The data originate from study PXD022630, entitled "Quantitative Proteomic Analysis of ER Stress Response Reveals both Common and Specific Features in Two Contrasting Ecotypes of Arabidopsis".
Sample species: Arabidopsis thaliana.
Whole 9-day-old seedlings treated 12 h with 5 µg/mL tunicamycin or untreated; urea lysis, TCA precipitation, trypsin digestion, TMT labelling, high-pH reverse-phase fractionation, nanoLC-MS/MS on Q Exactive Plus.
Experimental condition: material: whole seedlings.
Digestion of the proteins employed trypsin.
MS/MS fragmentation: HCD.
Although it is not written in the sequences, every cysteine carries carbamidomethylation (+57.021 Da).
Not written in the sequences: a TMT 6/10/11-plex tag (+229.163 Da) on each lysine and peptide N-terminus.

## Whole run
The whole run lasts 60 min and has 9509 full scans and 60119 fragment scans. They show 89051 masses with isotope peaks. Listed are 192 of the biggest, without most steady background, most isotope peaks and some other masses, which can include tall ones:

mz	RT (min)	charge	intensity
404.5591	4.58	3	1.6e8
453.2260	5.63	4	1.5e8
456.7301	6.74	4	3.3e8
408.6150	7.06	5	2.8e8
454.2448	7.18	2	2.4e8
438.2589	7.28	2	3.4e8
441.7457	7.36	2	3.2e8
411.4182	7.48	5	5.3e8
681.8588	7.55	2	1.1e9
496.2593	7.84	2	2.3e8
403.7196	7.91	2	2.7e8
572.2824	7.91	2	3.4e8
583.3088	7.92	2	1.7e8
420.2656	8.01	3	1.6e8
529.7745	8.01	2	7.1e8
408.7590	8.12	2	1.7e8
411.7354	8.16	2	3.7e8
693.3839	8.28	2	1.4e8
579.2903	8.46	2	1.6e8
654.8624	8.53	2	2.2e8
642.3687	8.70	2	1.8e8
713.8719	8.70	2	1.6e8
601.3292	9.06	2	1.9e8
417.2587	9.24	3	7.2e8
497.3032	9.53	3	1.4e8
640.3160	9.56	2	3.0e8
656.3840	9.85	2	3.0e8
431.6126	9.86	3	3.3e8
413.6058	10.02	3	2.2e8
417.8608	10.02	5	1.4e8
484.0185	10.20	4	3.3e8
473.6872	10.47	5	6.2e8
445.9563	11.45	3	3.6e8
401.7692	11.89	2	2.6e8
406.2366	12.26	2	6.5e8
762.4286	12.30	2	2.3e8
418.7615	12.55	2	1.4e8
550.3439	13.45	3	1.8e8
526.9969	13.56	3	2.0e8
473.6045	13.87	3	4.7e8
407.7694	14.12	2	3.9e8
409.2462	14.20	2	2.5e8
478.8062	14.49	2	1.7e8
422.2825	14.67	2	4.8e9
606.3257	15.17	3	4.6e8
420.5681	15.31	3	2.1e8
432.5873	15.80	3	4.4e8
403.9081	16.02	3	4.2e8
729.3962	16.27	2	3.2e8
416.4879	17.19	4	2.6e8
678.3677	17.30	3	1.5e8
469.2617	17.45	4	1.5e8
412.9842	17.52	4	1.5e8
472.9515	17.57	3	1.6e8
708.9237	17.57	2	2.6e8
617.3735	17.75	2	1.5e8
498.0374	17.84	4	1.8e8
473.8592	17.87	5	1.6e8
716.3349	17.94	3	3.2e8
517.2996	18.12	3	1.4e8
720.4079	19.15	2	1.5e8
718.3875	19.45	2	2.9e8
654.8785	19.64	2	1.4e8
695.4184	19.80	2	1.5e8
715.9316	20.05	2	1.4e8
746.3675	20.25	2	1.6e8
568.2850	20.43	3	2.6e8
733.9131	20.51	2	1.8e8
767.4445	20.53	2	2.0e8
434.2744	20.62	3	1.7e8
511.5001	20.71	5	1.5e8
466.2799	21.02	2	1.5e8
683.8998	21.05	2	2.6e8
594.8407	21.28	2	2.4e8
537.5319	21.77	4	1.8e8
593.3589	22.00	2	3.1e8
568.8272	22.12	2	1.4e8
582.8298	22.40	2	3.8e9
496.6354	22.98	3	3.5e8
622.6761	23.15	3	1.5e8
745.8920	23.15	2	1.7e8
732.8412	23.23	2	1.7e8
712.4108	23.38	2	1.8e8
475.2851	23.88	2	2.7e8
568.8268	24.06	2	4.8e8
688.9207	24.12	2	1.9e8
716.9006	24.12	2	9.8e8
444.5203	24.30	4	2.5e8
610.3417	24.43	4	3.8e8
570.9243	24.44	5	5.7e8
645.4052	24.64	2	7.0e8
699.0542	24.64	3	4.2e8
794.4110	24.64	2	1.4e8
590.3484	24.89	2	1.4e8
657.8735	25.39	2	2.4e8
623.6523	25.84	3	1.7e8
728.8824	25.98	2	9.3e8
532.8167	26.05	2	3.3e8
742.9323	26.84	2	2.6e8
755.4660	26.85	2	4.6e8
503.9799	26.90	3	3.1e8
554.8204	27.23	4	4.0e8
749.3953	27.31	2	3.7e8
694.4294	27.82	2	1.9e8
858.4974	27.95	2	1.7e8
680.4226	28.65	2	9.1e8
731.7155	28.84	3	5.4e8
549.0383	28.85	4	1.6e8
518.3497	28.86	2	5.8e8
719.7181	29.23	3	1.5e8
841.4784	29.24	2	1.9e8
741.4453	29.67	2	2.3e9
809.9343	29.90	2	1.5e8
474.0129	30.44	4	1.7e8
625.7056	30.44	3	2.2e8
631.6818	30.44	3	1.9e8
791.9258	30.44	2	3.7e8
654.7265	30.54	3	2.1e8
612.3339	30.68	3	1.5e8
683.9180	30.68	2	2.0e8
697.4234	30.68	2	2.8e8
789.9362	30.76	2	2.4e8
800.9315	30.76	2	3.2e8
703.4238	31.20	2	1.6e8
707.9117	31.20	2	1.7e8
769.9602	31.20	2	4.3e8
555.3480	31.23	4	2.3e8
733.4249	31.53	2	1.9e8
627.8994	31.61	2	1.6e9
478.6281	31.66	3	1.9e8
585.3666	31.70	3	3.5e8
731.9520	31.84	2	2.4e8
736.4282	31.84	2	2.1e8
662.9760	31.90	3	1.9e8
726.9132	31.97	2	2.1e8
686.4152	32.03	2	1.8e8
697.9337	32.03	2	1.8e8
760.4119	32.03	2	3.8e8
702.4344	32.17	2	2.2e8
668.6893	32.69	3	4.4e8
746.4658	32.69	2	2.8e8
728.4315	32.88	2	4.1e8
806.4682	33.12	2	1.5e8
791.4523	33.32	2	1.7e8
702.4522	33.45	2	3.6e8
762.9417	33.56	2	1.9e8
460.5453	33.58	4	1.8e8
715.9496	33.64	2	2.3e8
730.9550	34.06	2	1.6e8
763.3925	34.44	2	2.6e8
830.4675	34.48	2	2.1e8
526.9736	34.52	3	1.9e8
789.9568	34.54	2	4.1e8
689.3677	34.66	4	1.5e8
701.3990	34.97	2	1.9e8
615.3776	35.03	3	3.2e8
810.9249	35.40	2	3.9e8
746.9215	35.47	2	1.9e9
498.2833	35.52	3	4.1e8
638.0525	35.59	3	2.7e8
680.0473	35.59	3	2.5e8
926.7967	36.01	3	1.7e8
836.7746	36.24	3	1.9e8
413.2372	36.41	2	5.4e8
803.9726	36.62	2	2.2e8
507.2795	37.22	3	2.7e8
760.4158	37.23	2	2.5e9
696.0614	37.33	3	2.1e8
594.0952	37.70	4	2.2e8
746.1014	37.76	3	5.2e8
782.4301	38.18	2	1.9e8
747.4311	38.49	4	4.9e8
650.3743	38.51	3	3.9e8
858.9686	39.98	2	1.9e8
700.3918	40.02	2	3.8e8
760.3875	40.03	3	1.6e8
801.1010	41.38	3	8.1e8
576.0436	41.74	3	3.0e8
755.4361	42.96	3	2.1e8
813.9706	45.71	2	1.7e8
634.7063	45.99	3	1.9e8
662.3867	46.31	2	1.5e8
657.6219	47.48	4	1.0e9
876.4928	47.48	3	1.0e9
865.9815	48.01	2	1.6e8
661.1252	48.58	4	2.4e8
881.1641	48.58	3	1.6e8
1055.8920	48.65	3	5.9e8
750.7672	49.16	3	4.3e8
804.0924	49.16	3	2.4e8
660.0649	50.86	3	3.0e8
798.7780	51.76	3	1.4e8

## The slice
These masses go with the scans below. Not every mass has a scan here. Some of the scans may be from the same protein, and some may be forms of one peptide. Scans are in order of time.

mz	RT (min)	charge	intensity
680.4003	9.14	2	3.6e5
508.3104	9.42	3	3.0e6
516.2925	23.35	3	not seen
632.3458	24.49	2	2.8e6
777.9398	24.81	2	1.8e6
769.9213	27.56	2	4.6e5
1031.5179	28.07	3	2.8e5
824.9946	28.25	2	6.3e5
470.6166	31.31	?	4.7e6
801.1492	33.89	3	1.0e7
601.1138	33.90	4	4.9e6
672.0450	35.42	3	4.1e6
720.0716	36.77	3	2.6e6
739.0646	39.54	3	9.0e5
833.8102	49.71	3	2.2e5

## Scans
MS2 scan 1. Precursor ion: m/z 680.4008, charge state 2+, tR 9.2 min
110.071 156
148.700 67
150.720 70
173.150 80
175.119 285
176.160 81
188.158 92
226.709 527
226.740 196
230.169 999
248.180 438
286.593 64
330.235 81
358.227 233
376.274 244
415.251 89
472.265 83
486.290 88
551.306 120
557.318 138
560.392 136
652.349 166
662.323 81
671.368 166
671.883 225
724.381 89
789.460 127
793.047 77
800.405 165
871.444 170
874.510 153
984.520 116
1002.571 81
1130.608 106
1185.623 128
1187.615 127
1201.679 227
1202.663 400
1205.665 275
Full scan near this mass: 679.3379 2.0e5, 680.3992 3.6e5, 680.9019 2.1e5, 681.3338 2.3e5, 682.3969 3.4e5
Interpreted peaks: [(376.274, "y1 +K"), (560.392, "y3 +AL"), (874.510, "y6 +ANE"), (1002.571, "y7 +Q"), (358.227, "b1 +Q"), (486.290, "b2 +Q"), (557.318, "b3 +A"), (671.368, "b4 +N"), (800.405, "b5 +E"), (871.444, "b6 +A"), (984.520, "b7 +L"), (330.235, "a1"), (671.883, "prec-NH3^2"), (230.169, "tag ion")]
Rank 1: QQANEALK (almost certain, 99%)
Source protein: Protein GRIP (GRIP, Q8S2T0)

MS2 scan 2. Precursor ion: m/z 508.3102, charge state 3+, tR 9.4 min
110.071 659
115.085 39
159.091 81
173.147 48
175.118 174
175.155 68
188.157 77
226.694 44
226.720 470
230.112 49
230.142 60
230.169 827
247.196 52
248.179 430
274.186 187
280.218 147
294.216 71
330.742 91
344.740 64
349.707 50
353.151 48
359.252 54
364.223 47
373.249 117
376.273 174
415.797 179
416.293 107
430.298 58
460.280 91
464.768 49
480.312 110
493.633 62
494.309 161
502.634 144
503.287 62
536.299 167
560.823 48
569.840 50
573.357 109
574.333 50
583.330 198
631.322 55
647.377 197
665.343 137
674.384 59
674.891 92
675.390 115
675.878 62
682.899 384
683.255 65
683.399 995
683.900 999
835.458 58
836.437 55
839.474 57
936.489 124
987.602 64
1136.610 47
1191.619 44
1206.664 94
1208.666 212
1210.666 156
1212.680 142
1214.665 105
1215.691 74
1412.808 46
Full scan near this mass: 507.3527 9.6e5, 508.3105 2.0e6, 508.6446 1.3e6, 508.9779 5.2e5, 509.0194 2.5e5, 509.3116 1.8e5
Interpreted peaks: [(376.273, "y1 +K"), (536.299, "y2 +C"), (665.343, "y3 +E"), (835.458, "y5 +GL"), (936.489, "y6 +T"), (294.216, "b1^2 +K"), (344.740, "b2^2 +T"), (373.249, "b3^2 +G"), (987.602, "b5 +LE"), (494.309, "b5^2"), (574.333, "b6^2 +C"), (359.252, "y1-NH3"), (502.634, "prec-NH3^3"), (230.169, "tag ion")]
Rank 1: KTGLECK (highly likely, 90%)
Source protein: Bifunctional aspartokinase/homoserine dehydrogenase 2, chloroplastic (AKHSDH2, O81852)

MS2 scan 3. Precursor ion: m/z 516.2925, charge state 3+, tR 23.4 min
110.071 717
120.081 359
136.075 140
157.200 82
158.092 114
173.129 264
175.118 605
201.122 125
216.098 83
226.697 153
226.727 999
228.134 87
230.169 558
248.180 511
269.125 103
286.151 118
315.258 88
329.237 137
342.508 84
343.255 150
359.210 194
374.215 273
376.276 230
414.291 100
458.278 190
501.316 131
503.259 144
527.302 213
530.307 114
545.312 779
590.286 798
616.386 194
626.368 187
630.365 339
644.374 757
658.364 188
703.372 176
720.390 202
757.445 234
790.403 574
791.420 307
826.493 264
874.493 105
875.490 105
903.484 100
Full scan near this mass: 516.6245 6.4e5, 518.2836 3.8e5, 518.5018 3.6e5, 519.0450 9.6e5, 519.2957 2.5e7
Interpreted peaks: [(175.118, "y1 +R"), (374.215, "y3 +AQ"), (503.259, "y4 +E"), (590.286, "y5 +S"), (703.372, "y6 +I"), (790.403, "y7 +S"), (903.484, "y8 +I"), (359.210, "b1 +E"), (458.278, "b2 +V"), (545.312, "b3 +S"), (644.374, "b4 +V"), (158.092, "y1-NH3"), (286.151, "y2-NH3"), (527.302, "b3-H2O"), (626.368, "b4-H2O"), (826.493, "b6-H2O"), (616.386, "a4"), (173.129, "int IS-CO"), (201.122, "int IS"), (230.169, "tag ion"), (791.420, "y7+i")]
Rank 1: EVSVISISEAQR (almost certain, 99%)
Source protein: Symplekin (AXX17_At1g27980, A0A178WK22)

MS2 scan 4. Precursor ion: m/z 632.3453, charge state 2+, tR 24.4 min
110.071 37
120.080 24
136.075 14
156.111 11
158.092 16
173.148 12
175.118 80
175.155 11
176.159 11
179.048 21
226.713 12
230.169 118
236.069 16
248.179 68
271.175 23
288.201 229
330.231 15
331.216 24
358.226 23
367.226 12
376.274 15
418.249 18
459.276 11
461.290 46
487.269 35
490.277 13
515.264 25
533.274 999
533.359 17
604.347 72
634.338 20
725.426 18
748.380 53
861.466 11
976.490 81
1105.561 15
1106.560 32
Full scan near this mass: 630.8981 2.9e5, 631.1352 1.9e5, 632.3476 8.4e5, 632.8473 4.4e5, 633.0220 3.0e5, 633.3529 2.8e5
Interpreted peaks: [(175.118, "y1 +R"), (288.201, "y2 +L"), (358.226, "b1 +Q"), (487.269, "b2 +E"), (634.338, "b3 +F"), (748.380, "b4 +N"), (861.466, "b5 +I"), (976.490, "b6 +D"), (158.092, "y1-NH3"), (271.175, "y2-NH3"), (330.231, "a1"), (459.276, "a2"), (120.080, "Imm-F"), (230.169, "tag ion")]
Rank 1: QEFNIDLR (almost certain, 99%)
Source protein: Bifunctional aspartokinase/homoserine dehydrogenase 2, chloroplastic (AKHSDH2, O81852)

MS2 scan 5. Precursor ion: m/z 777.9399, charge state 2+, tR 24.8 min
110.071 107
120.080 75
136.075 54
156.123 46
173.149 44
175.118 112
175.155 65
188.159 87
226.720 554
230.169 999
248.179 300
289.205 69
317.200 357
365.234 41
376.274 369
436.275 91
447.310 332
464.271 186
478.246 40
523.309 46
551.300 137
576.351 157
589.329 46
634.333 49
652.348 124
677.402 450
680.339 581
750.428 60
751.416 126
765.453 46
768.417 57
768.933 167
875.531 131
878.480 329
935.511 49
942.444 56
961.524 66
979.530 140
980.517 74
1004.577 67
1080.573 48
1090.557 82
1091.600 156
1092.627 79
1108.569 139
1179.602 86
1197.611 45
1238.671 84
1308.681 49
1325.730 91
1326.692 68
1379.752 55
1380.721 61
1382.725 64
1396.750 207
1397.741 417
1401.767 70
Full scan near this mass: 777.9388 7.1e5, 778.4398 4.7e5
Interpreted peaks: [(376.274, "y1 +K"), (447.310, "y2 +A"), (576.351, "y3 +E"), (677.402, "y4 +T"), (875.531, "y6 +VV"), (1004.577, "y7 +E"), (1091.600, "y8 +S"), (1238.671, "y9 +F"), (317.200, "b1 +S"), (464.271, "b2 +F"), (551.300, "b3 +S"), (680.339, "b4 +E"), (878.480, "b6 +VV"), (979.530, "b7 +T"), (1108.569, "b8 +E"), (1179.602, "b9 +A"), (961.524, "b7-H2O"), (1090.557, "b8-H2O"), (289.205, "a1"), (436.275, "a2"), (523.309, "a3"), (652.348, "a4"), (1080.573, "a8"), (768.933, "prec-H2O^2"), (120.080, "Imm-F"), (230.169, "tag ion")]
Rank 1: SFSEVVTEAK (almost certain, 99%)
Source protein: Bifunctional aspartokinase/homoserine dehydrogenase 2, chloroplastic (AKHSDH2, O81852)

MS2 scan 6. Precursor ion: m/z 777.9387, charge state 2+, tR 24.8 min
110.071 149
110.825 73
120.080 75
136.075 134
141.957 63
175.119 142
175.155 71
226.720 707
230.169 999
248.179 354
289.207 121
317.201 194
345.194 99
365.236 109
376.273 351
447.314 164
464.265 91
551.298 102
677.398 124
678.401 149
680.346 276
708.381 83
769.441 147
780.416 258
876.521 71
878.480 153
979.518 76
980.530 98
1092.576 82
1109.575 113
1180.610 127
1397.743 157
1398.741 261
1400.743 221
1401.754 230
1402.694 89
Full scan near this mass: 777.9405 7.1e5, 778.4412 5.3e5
Same precursor as scan 5 and at about the same time. The peaks in common include that scan's b2, b3, b4, b6, b7, y1, y2 and y4.
Interpreted peaks: [(376.273, "y1 +K"), (447.314, "y2 +A"), (677.398, "y4 +TE"), (317.201, "b1 +S"), (464.265, "b2 +F"), (551.298, "b3 +S"), (680.346, "b4 +E"), (878.480, "b6 +VV"), (979.518, "b7 +T"), (289.207, "a1"), (769.441, "prec-NH3^2"), (120.080, "Imm-F"), (230.169, "tag ion")]
Rank 1: SFSEVVTEAK (almost certain, 99%)
Source protein: Bifunctional aspartokinase/homoserine dehydrogenase 2, chloroplastic (AKHSDH2, O81852)

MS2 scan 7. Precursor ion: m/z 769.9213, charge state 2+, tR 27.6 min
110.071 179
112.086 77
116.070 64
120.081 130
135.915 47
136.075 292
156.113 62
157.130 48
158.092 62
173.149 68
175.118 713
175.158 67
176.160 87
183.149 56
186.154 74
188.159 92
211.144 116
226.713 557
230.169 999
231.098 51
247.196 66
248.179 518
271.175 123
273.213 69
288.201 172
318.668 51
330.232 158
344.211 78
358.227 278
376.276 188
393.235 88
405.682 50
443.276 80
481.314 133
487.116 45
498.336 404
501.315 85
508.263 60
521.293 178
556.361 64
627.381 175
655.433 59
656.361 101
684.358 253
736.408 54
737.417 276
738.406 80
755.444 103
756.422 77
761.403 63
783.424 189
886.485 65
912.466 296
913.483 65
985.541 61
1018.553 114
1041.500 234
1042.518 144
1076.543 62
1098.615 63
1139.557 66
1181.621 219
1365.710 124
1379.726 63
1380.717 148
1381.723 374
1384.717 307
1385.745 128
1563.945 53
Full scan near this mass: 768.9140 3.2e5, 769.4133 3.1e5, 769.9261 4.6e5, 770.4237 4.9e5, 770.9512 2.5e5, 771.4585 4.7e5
Interpreted peaks: [(175.118, "y1 +R"), (288.201, "y2 +L"), (498.336, "y4 +PL"), (627.381, "y5 +E"), (756.422, "y6 +E"), (1018.553, "y8 +YV"), (1181.621, "y9 +Y"), (358.227, "b1 +Q"), (521.293, "b2 +Y"), (684.358, "b3 +Y"), (783.424, "b4 +V"), (912.466, "b5 +E"), (1041.500, "b6 +E"), (158.092, "y1-NH3"), (271.175, "y2-NH3"), (481.314, "y4-NH3"), (738.406, "y6-H2O"), (330.232, "a1"), (656.361, "a3"), (761.403, "prec-NH3^2"), (183.149, "int PL-CO"), (211.144, "int PL"), (112.086, "Imm-R-NH3"), (136.075, "Imm-Y"), (230.169, "tag ion"), (913.483, "b5+i"), (1042.518, "b6+i")]
Rank 1: QYYVEEPLLR (almost certain, 99%)
Source protein: Acetyl-CoA carboxylase 1 (ACC1, Q38970) (or a close relative)

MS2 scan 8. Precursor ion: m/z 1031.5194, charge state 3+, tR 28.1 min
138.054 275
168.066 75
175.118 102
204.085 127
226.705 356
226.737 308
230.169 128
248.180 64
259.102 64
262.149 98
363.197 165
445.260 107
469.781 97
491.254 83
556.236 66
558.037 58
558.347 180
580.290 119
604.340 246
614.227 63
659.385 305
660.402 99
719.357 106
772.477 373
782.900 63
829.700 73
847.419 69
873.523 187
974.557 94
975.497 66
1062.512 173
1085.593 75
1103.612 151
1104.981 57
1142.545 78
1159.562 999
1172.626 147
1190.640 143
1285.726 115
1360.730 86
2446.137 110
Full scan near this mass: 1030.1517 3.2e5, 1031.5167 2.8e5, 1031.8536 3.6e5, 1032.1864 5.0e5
Interpreted peaks: [(175.118, "y1 +R"), (262.149, "y2 +S"), (363.197, "y3 +T"), (491.254, "y4 +Q"), (604.340, "y5 +L"), (719.357, "y6 +D"), (847.419, "y7 +Q"), (975.497, "y8 +Q"), (1062.512, "y9 +S"), (1159.562, "y10 +P"), (580.290, "y10^2"), (445.260, "b2 +SQ"), (558.347, "b3 +I"), (659.385, "b4 +T"), (772.477, "b5 +L"), (873.523, "b6 +T"), (974.557, "b7 +T"), (1103.612, "b8 +E"), (1190.640, "b9 +S"), (1360.730, "b11 +LG"), (1142.545, "y10-NH3"), (1085.593, "b8-H2O"), (1172.626, "b9-H2O"), (1285.726, "b10-H2O"), (259.102, "int SGN"), (556.236, "int PSQQD"), (230.169, "tag ion")]
Rank 1: SQITLTTESLGSGNSDIPSQQDLQTSR (almost certain, 99%)
Source protein: Symplekin (AXX17_At1g27980, A0A178WK22)

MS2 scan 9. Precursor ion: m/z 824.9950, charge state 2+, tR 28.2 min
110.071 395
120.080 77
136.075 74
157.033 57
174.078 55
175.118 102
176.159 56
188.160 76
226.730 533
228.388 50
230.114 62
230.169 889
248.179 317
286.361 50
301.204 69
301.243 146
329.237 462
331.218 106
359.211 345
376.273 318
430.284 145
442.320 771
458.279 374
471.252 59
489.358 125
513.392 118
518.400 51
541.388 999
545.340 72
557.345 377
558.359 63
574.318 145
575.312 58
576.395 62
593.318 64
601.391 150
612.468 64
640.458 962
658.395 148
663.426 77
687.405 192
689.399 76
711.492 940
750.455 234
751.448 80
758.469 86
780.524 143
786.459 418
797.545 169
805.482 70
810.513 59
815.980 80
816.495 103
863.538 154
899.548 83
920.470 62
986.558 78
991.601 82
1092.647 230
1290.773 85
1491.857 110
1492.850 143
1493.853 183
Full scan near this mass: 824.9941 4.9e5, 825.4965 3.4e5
Interpreted peaks: [(376.273, "y1 +K"), (489.358, "y2 +L"), (576.395, "y3 +S"), (663.426, "y4 +S"), (750.455, "y5 +S"), (863.538, "y6 +I"), (991.601, "y7 +Q"), (1092.647, "y8 +T"), (1290.773, "y10 +VV"), (359.211, "b1 +E"), (458.279, "b2 +V"), (557.345, "b3 +V"), (658.395, "b4 +T"), (786.459, "b5 +Q"), (899.548, "b6 +I"), (986.558, "b7 +S"), (331.218, "a1"), (430.284, "a2"), (758.469, "a5"), (815.980, "prec-H2O^2"), (816.495, "prec-NH3^2"), (230.169, "tag ion"), (751.448, "y5+i")]
Rank 1: EVVTQISSSLK (almost certain, 99%)
Source protein: Probable alpha-mannosidase At5g13980 (At5g13980, Q8LPJ3)

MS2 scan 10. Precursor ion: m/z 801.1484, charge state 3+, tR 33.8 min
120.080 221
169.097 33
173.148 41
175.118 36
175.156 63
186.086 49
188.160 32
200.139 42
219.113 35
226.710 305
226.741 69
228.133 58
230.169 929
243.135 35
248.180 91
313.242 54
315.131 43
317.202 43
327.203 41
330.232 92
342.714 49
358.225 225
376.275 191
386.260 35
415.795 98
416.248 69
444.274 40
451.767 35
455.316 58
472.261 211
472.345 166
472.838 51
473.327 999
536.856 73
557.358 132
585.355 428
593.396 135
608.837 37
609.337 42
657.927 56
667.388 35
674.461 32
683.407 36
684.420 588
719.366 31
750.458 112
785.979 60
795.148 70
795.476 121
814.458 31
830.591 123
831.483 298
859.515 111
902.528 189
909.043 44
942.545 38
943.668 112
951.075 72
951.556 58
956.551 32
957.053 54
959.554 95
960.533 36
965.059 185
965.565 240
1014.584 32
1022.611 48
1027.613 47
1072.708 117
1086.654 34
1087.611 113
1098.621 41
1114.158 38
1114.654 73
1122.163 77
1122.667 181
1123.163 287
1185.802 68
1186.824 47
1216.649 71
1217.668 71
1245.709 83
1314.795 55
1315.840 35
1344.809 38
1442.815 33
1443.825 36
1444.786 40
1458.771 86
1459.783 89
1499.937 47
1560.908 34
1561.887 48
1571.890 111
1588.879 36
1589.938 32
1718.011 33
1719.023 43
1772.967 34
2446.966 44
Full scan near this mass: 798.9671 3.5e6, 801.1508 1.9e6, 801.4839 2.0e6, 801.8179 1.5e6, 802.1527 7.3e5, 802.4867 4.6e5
Interpreted peaks: [(376.275, "y1 +K"), (473.327, "y2 +P"), (830.591, "y3 +K"), (415.795, "y3^2"), (943.668, "y4 +L"), (472.345, "y4^2"), (1072.708, "y5 +E"), (536.856, "y5^2"), (1185.802, "y6 +L"), (593.396, "y6^2"), (657.927, "y7^2 +E"), (1499.937, "y9 +GQ"), (750.458, "y9^2"), (785.979, "y10^2 +A"), (1718.011, "y11 +F"), (859.515, "y11^2"), (909.043, "y12^2 +V"), (965.565, "y13^2 +L"), (1022.611, "y14^2 +N"), (358.225, "b1 +Q"), (472.261, "b2 +N"), (585.355, "b3 +L"), (684.420, "b4 +V"), (831.483, "b5 +F"), (902.528, "b6 +A"), (959.554, "b7 +G"), (1087.611, "b8 +Q"), (1216.649, "b9 +E"), (1458.771, "b11 +LE"), (1571.890, "b12 +L"), (965.059, "b13^2 +K"), (455.316, "y2-H2O"), (957.053, "y13-NH3^2"), (667.388, "b4-NH3"), (814.458, "b5-NH3"), (942.545, "b7-NH3"), (956.551, "b13-NH3^2"), (330.232, "a1"), (444.274, "a2"), (557.358, "a3"), (795.148, "prec-H2O^3"), (795.476, "prec-NH3^3"), (186.086, "int GQ"), (200.139, "int NL-CO"), (219.113, "int FA"), (228.133, "int NL"), (243.135, "int EL"), (315.131, "int GQE"), (327.203, "int NLV"), (120.080, "Imm-F"), (230.169, "tag ion"), (1186.824, "y6+i"), (1217.668, "b9+i"), (1459.783, "b11+i"), (1719.023, "y11+i")]
Rank 1: QNLVFAGQELELKPK (almost certain, 99%)
Source protein: La protein 1 (LA1, Q93ZV7)

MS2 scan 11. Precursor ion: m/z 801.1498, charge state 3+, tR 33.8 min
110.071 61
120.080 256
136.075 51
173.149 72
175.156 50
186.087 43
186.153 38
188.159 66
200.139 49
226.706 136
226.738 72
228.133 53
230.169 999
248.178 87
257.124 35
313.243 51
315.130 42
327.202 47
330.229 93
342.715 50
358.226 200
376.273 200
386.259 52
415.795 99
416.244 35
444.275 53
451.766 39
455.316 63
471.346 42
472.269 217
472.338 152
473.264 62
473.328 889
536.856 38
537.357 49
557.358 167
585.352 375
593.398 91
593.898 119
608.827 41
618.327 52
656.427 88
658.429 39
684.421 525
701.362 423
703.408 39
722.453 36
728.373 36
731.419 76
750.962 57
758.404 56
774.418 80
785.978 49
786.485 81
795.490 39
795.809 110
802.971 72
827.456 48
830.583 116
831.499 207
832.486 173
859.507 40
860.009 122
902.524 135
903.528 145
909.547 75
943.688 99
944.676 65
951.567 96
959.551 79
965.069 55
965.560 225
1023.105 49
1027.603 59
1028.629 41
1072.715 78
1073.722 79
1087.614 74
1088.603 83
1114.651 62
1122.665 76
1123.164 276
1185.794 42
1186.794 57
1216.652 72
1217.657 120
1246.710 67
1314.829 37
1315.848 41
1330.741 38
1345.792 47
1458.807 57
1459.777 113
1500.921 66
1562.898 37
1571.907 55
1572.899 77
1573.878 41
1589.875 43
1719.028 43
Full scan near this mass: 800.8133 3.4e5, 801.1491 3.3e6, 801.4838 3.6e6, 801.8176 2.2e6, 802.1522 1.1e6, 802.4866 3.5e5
The same precursor as scan 10 and at about the same time. Shared peaks include that scan's y4, y4^2, y5, y5^2, y6, y6^2, y10^2 and y11^2.
Interpreted peaks: [(376.273, "y1 +K"), (473.328, "y2 +P"), (830.583, "y3 +K"), (415.795, "y3^2"), (943.688, "y4 +L"), (472.338, "y4^2"), (1072.715, "y5 +E"), (536.856, "y5^2"), (1185.794, "y6 +L"), (593.398, "y6^2"), (1314.829, "y7 +E"), (785.978, "y10^2 +AGQ"), (859.507, "y11^2 +F"), (358.226, "b1 +Q"), (472.269, "b2 +N"), (585.352, "b3 +L"), (684.421, "b4 +V"), (831.499, "b5 +F"), (902.524, "b6 +A"), (959.551, "b7 +G"), (1087.614, "b8 +Q"), (1216.652, "b9 +E"), (1458.807, "b11 +LE"), (965.069, "b13^2 +LK"), (455.316, "y2-H2O"), (330.229, "a1"), (444.275, "a2"), (557.358, "a3"), (656.427, "a4"), (795.490, "prec-NH3^3"), (186.087, "int GQ"), (200.139, "int NL-CO"), (228.133, "int NL"), (257.124, "int AGQ"), (315.130, "int GQE"), (327.202, "int NLV"), (471.346, "int LK"), (120.080, "Imm-F"), (230.169, "tag ion"), (537.357, "y5^2+i"), (593.898, "y6^2+i"), (786.485, "y10^2+i"), (903.528, "b6+i"), (944.676, "y4+i"), (1073.722, "y5+i"), (1088.603, "b8+i"), (1186.794, "y6+i"), (1315.848, "y7+i")]
Rank 1: QNLVFAGQELELKPK (almost certain, 99%)
Source protein: La protein 1 (LA1, Q93ZV7)

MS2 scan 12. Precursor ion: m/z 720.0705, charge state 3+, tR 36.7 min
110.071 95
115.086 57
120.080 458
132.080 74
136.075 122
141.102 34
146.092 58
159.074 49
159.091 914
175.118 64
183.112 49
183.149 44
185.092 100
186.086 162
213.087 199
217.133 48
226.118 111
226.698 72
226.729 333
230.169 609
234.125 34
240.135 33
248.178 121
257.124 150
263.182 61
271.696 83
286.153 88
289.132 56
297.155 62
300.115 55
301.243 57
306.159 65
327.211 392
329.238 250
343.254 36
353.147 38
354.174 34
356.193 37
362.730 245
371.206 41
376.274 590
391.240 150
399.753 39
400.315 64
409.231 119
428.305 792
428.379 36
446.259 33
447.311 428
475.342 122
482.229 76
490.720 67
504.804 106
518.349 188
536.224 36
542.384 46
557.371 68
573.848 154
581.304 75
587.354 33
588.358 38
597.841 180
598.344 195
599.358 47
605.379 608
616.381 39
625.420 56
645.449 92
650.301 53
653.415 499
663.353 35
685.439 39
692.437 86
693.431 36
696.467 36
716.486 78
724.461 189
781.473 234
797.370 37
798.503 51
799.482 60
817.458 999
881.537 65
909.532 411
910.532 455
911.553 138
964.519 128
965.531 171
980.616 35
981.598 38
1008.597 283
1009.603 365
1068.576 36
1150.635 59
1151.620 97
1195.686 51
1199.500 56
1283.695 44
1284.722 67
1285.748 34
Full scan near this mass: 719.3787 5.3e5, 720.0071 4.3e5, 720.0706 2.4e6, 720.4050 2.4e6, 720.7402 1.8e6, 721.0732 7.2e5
Interpreted peaks: [(376.274, "y1 +K"), (447.311, "y2 +A"), (518.349, "y3 +A"), (605.379, "y4 +S"), (817.458, "y6 +PD"), (409.231, "y6^2"), (964.519, "y7 +F"), (329.238, "b1 +V"), (428.305, "b2 +V"), (653.415, "b4 +PQ"), (781.473, "b6 +AG"), (909.532, "b7 +Q"), (1008.597, "b8 +V"), (588.358, "y4-NH3"), (301.243, "a1"), (400.315, "a2"), (625.420, "a4"), (881.537, "a7"), (980.616, "a8"), (159.074, "int SA"), (185.092, "int PD-CO"), (186.086, "int GQ"), (213.087, "int PD"), (226.118, "int PQ"), (257.124, "int QAG"), (286.153, "int VW"), (297.155, "int PQA"), (300.115, "int PDS"), (354.174, "int PQAG"), (356.193, "int AGQV"), (482.229, "int PQAGQ"), (581.304, "int PQAGQV"), (120.080, "Imm-F"), (159.091, "Imm-W"), (230.169, "tag ion"), (910.532, "b7+i")]
Rank 1: VVPQAGQVWFPDSAAK (almost certain, 99%)
Source protein: Acetyl-CoA carboxylase 1 (ACC1, Q38970) (or a close relative)

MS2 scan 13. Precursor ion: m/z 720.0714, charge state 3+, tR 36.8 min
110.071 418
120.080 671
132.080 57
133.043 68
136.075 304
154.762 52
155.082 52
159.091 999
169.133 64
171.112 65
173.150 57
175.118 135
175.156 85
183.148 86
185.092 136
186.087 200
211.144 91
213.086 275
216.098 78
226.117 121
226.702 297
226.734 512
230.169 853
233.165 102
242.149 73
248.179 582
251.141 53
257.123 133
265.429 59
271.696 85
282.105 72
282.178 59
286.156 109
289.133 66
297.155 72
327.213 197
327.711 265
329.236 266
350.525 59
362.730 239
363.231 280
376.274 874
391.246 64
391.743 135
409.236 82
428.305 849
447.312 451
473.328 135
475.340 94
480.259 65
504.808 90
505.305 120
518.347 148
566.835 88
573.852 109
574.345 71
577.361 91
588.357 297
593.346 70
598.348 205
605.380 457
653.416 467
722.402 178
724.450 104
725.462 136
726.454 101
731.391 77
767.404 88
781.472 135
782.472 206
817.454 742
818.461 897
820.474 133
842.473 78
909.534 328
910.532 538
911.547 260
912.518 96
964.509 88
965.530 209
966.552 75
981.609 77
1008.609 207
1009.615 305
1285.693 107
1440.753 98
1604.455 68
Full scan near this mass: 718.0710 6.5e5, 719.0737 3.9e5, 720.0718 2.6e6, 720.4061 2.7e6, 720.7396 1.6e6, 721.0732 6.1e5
The same precursor as scan 12 and at about the same time. Shared peaks include scan 12's b8, y1, y2, y3, y4, y6, y6^2 and y7.
Interpreted peaks: [(376.274, "y1 +K"), (447.312, "y2 +A"), (518.347, "y3 +A"), (605.380, "y4 +S"), (817.454, "y6 +PD"), (409.236, "y6^2"), (964.509, "y7 +F"), (329.236, "b1 +V"), (428.305, "b2 +V"), (653.416, "b4 +PQ"), (724.450, "b5 +A"), (781.472, "b6 +G"), (909.534, "b7 +Q"), (1008.609, "b8 +V"), (588.357, "y4-NH3"), (257.123, "int QAG"), (297.155, "int PQA"), (120.080, "Imm-F"), (159.091, "Imm-W"), (230.169, "tag ion")]
Rank 1: VVPQAGQVWFPDSAAK (almost certain, 99%)
Source protein: Acetyl-CoA carboxylase 1 (ACC1, Q38970) (or a close relative)

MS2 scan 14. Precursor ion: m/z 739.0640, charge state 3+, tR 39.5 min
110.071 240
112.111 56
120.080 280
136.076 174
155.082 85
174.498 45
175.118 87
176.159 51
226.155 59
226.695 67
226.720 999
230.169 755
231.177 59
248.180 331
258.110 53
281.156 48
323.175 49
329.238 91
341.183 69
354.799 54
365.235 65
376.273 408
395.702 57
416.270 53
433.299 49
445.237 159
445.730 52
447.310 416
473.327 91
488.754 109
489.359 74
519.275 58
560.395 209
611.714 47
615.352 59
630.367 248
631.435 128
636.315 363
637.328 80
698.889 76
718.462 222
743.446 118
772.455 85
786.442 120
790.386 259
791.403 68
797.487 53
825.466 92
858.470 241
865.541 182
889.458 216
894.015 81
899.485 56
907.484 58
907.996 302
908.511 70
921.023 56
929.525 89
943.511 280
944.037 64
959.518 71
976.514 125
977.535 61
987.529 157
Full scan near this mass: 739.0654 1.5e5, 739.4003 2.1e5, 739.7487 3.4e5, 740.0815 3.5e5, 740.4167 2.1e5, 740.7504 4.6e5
Interpreted peaks: [(376.273, "y1 +K"), (447.310, "y2 +A"), (560.395, "y3 +L"), (631.435, "y4 +A"), (718.462, "y5 +S"), (865.541, "y6 +F"), (636.315, "b4"), (790.386, "b6 +PG"), (889.458, "b7 +V"), (976.514, "b8 +S"), (825.466, "b7-CH4SO"), (341.183, "int PGVS"), (120.080, "Imm-F"), (230.169, "tag ion"), (231.177, "tag ion+i"), (637.328, "b4+i")]
Rank 1: M(+15.99)ASTPGVSCTLFSALAK (almost certain, 99%)
Source protein: Bifunctional aspartokinase/homoserine dehydrogenase 2, chloroplastic (AKHSDH2, O81852)

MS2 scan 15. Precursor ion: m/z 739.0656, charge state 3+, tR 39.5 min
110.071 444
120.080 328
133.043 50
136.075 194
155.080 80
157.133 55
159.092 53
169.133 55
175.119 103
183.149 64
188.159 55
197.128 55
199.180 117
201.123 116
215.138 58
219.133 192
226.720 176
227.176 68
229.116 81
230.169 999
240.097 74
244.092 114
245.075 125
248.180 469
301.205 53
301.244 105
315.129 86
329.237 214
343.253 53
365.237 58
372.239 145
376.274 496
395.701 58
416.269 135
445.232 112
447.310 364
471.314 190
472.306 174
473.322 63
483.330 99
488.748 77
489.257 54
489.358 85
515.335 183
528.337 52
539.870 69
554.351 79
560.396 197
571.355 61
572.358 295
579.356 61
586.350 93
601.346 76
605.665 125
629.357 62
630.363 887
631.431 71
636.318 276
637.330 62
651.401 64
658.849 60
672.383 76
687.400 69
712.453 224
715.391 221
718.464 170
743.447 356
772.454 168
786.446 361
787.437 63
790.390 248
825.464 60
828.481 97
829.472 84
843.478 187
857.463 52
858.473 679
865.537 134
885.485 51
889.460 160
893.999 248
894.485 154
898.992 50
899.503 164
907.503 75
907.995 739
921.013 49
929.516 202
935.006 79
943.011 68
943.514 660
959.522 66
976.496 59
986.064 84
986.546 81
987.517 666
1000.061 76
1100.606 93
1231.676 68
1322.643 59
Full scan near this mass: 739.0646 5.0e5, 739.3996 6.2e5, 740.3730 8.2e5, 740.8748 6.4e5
Same precursor as scan 14 and at about the same time. The peaks in common include scan 14's b7, b8, y1, y2, y3, y4, y5 and y6.
Interpreted peaks: [(376.274, "y1 +K"), (447.310, "y2 +A"), (560.396, "y3 +L"), (631.431, "y4 +A"), (718.464, "y5 +S"), (865.537, "y6 +F"), (636.318, "b4"), (790.390, "b6 +PG"), (889.460, "b7 +V"), (976.496, "b8 +S"), (825.464, "b7-CH4SO"), (120.080, "Imm-F"), (133.043, "Imm-C(cam)"), (230.169, "tag ion"), (637.330, "b4+i")]
Rank 1: M(+15.99)ASTPGVSCTLFSALAK (almost certain, 99%)
Source protein: Bifunctional aspartokinase/homoserine dehydrogenase 2, chloroplastic (AKHSDH2, O81852)
Another precursor seems to contribute: VSVDLDELNKNEALLS (3+, m/z 739.75): y2 219.133, b2 416.269, b3 515.335, b4 630.363, b5 743.447, b6 858.473, b7 987.517, b8 1100.606

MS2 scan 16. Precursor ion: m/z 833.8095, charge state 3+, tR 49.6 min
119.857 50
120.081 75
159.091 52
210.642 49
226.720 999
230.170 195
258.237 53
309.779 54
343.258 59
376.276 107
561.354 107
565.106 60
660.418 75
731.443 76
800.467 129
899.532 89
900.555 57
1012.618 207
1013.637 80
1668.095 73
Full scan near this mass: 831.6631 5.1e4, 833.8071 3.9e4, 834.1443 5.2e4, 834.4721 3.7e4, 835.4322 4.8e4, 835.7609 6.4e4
Interpreted peaks: [(376.276, "y1 +K"), (561.354, "y3 +GQ"), (660.418, "y4 +V"), (731.443, "y5 +A"), (343.258, "b1 +L"), (800.467, "b5"), (899.532, "b6 +V"), (1012.618, "b7 +I"), (230.170, "tag ion"), (1013.637, "b7+i")]
Rank 1: LSQIEVIPN(+0.98)CSILAAVGQK (highly likely, 85%)
Source protein: Bifunctional aspartokinase/homoserine dehydrogenase 2, chloroplastic (AKHSDH2, O81852)

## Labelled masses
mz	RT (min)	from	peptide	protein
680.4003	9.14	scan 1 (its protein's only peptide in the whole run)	QQANEALK	GRIP (rests on one peptide)
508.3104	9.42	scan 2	KTGLECK	AKHSDH2
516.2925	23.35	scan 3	EVSVISISEAQR	Symplekin (A0A178WK22)
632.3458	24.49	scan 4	QEFNIDLR	AKHSDH2
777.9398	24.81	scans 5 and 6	SFSEVVTEAK	AKHSDH2
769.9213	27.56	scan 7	QYYVEEPLLR	ACC1 (or a close relative)
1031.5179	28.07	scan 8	SQITLTTESLGSGNSDIPSQQDLQTSR	Symplekin (A0A178WK22)
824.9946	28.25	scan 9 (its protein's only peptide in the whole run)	EVVTQISSSLK	At5g13980 (rests on one peptide)
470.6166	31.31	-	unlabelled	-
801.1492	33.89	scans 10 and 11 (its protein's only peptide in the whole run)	QNLVFAGQELELKPK	LA1 (rests on one peptide)
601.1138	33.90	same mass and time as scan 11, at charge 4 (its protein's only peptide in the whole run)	QNLVFAGQELELKPK	LA1 (rests on one peptide)
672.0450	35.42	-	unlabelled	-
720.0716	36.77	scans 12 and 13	VVPQAGQVWFPDSAAK	ACC1 (or a close relative)
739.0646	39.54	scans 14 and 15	M(+15.99)ASTPGVSCTLFSALAK	AKHSDH2
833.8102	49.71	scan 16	LSQIEVIPN(+0.98)CSILAAVGQK	AKHSDH2

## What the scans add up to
- Scans 2, 4, 5, 6, 14, 15 and 16: 5 peptides of Bifunctional aspartokinase/homoserine dehydrogenase 2, chloroplastic (AKHSDH2, O81852). These scans cover residues 225-231, 479-514, 585-592 and 746-755 of its 916 residues.
- Scans 3 and 8: 2 peptides of Symplekin (AXX17_At1g27980, A0A178WK22). These scans cover residues 956-994 of its 1326 residues.
- Scans 7, 12 and 13: 2 peptides of Acetyl-CoA carboxylase 1 (ACC1, Q38970). These scans cover residues 1250-1259 and 1924-1939 of its 2254 residues. Each could also come from a close relative.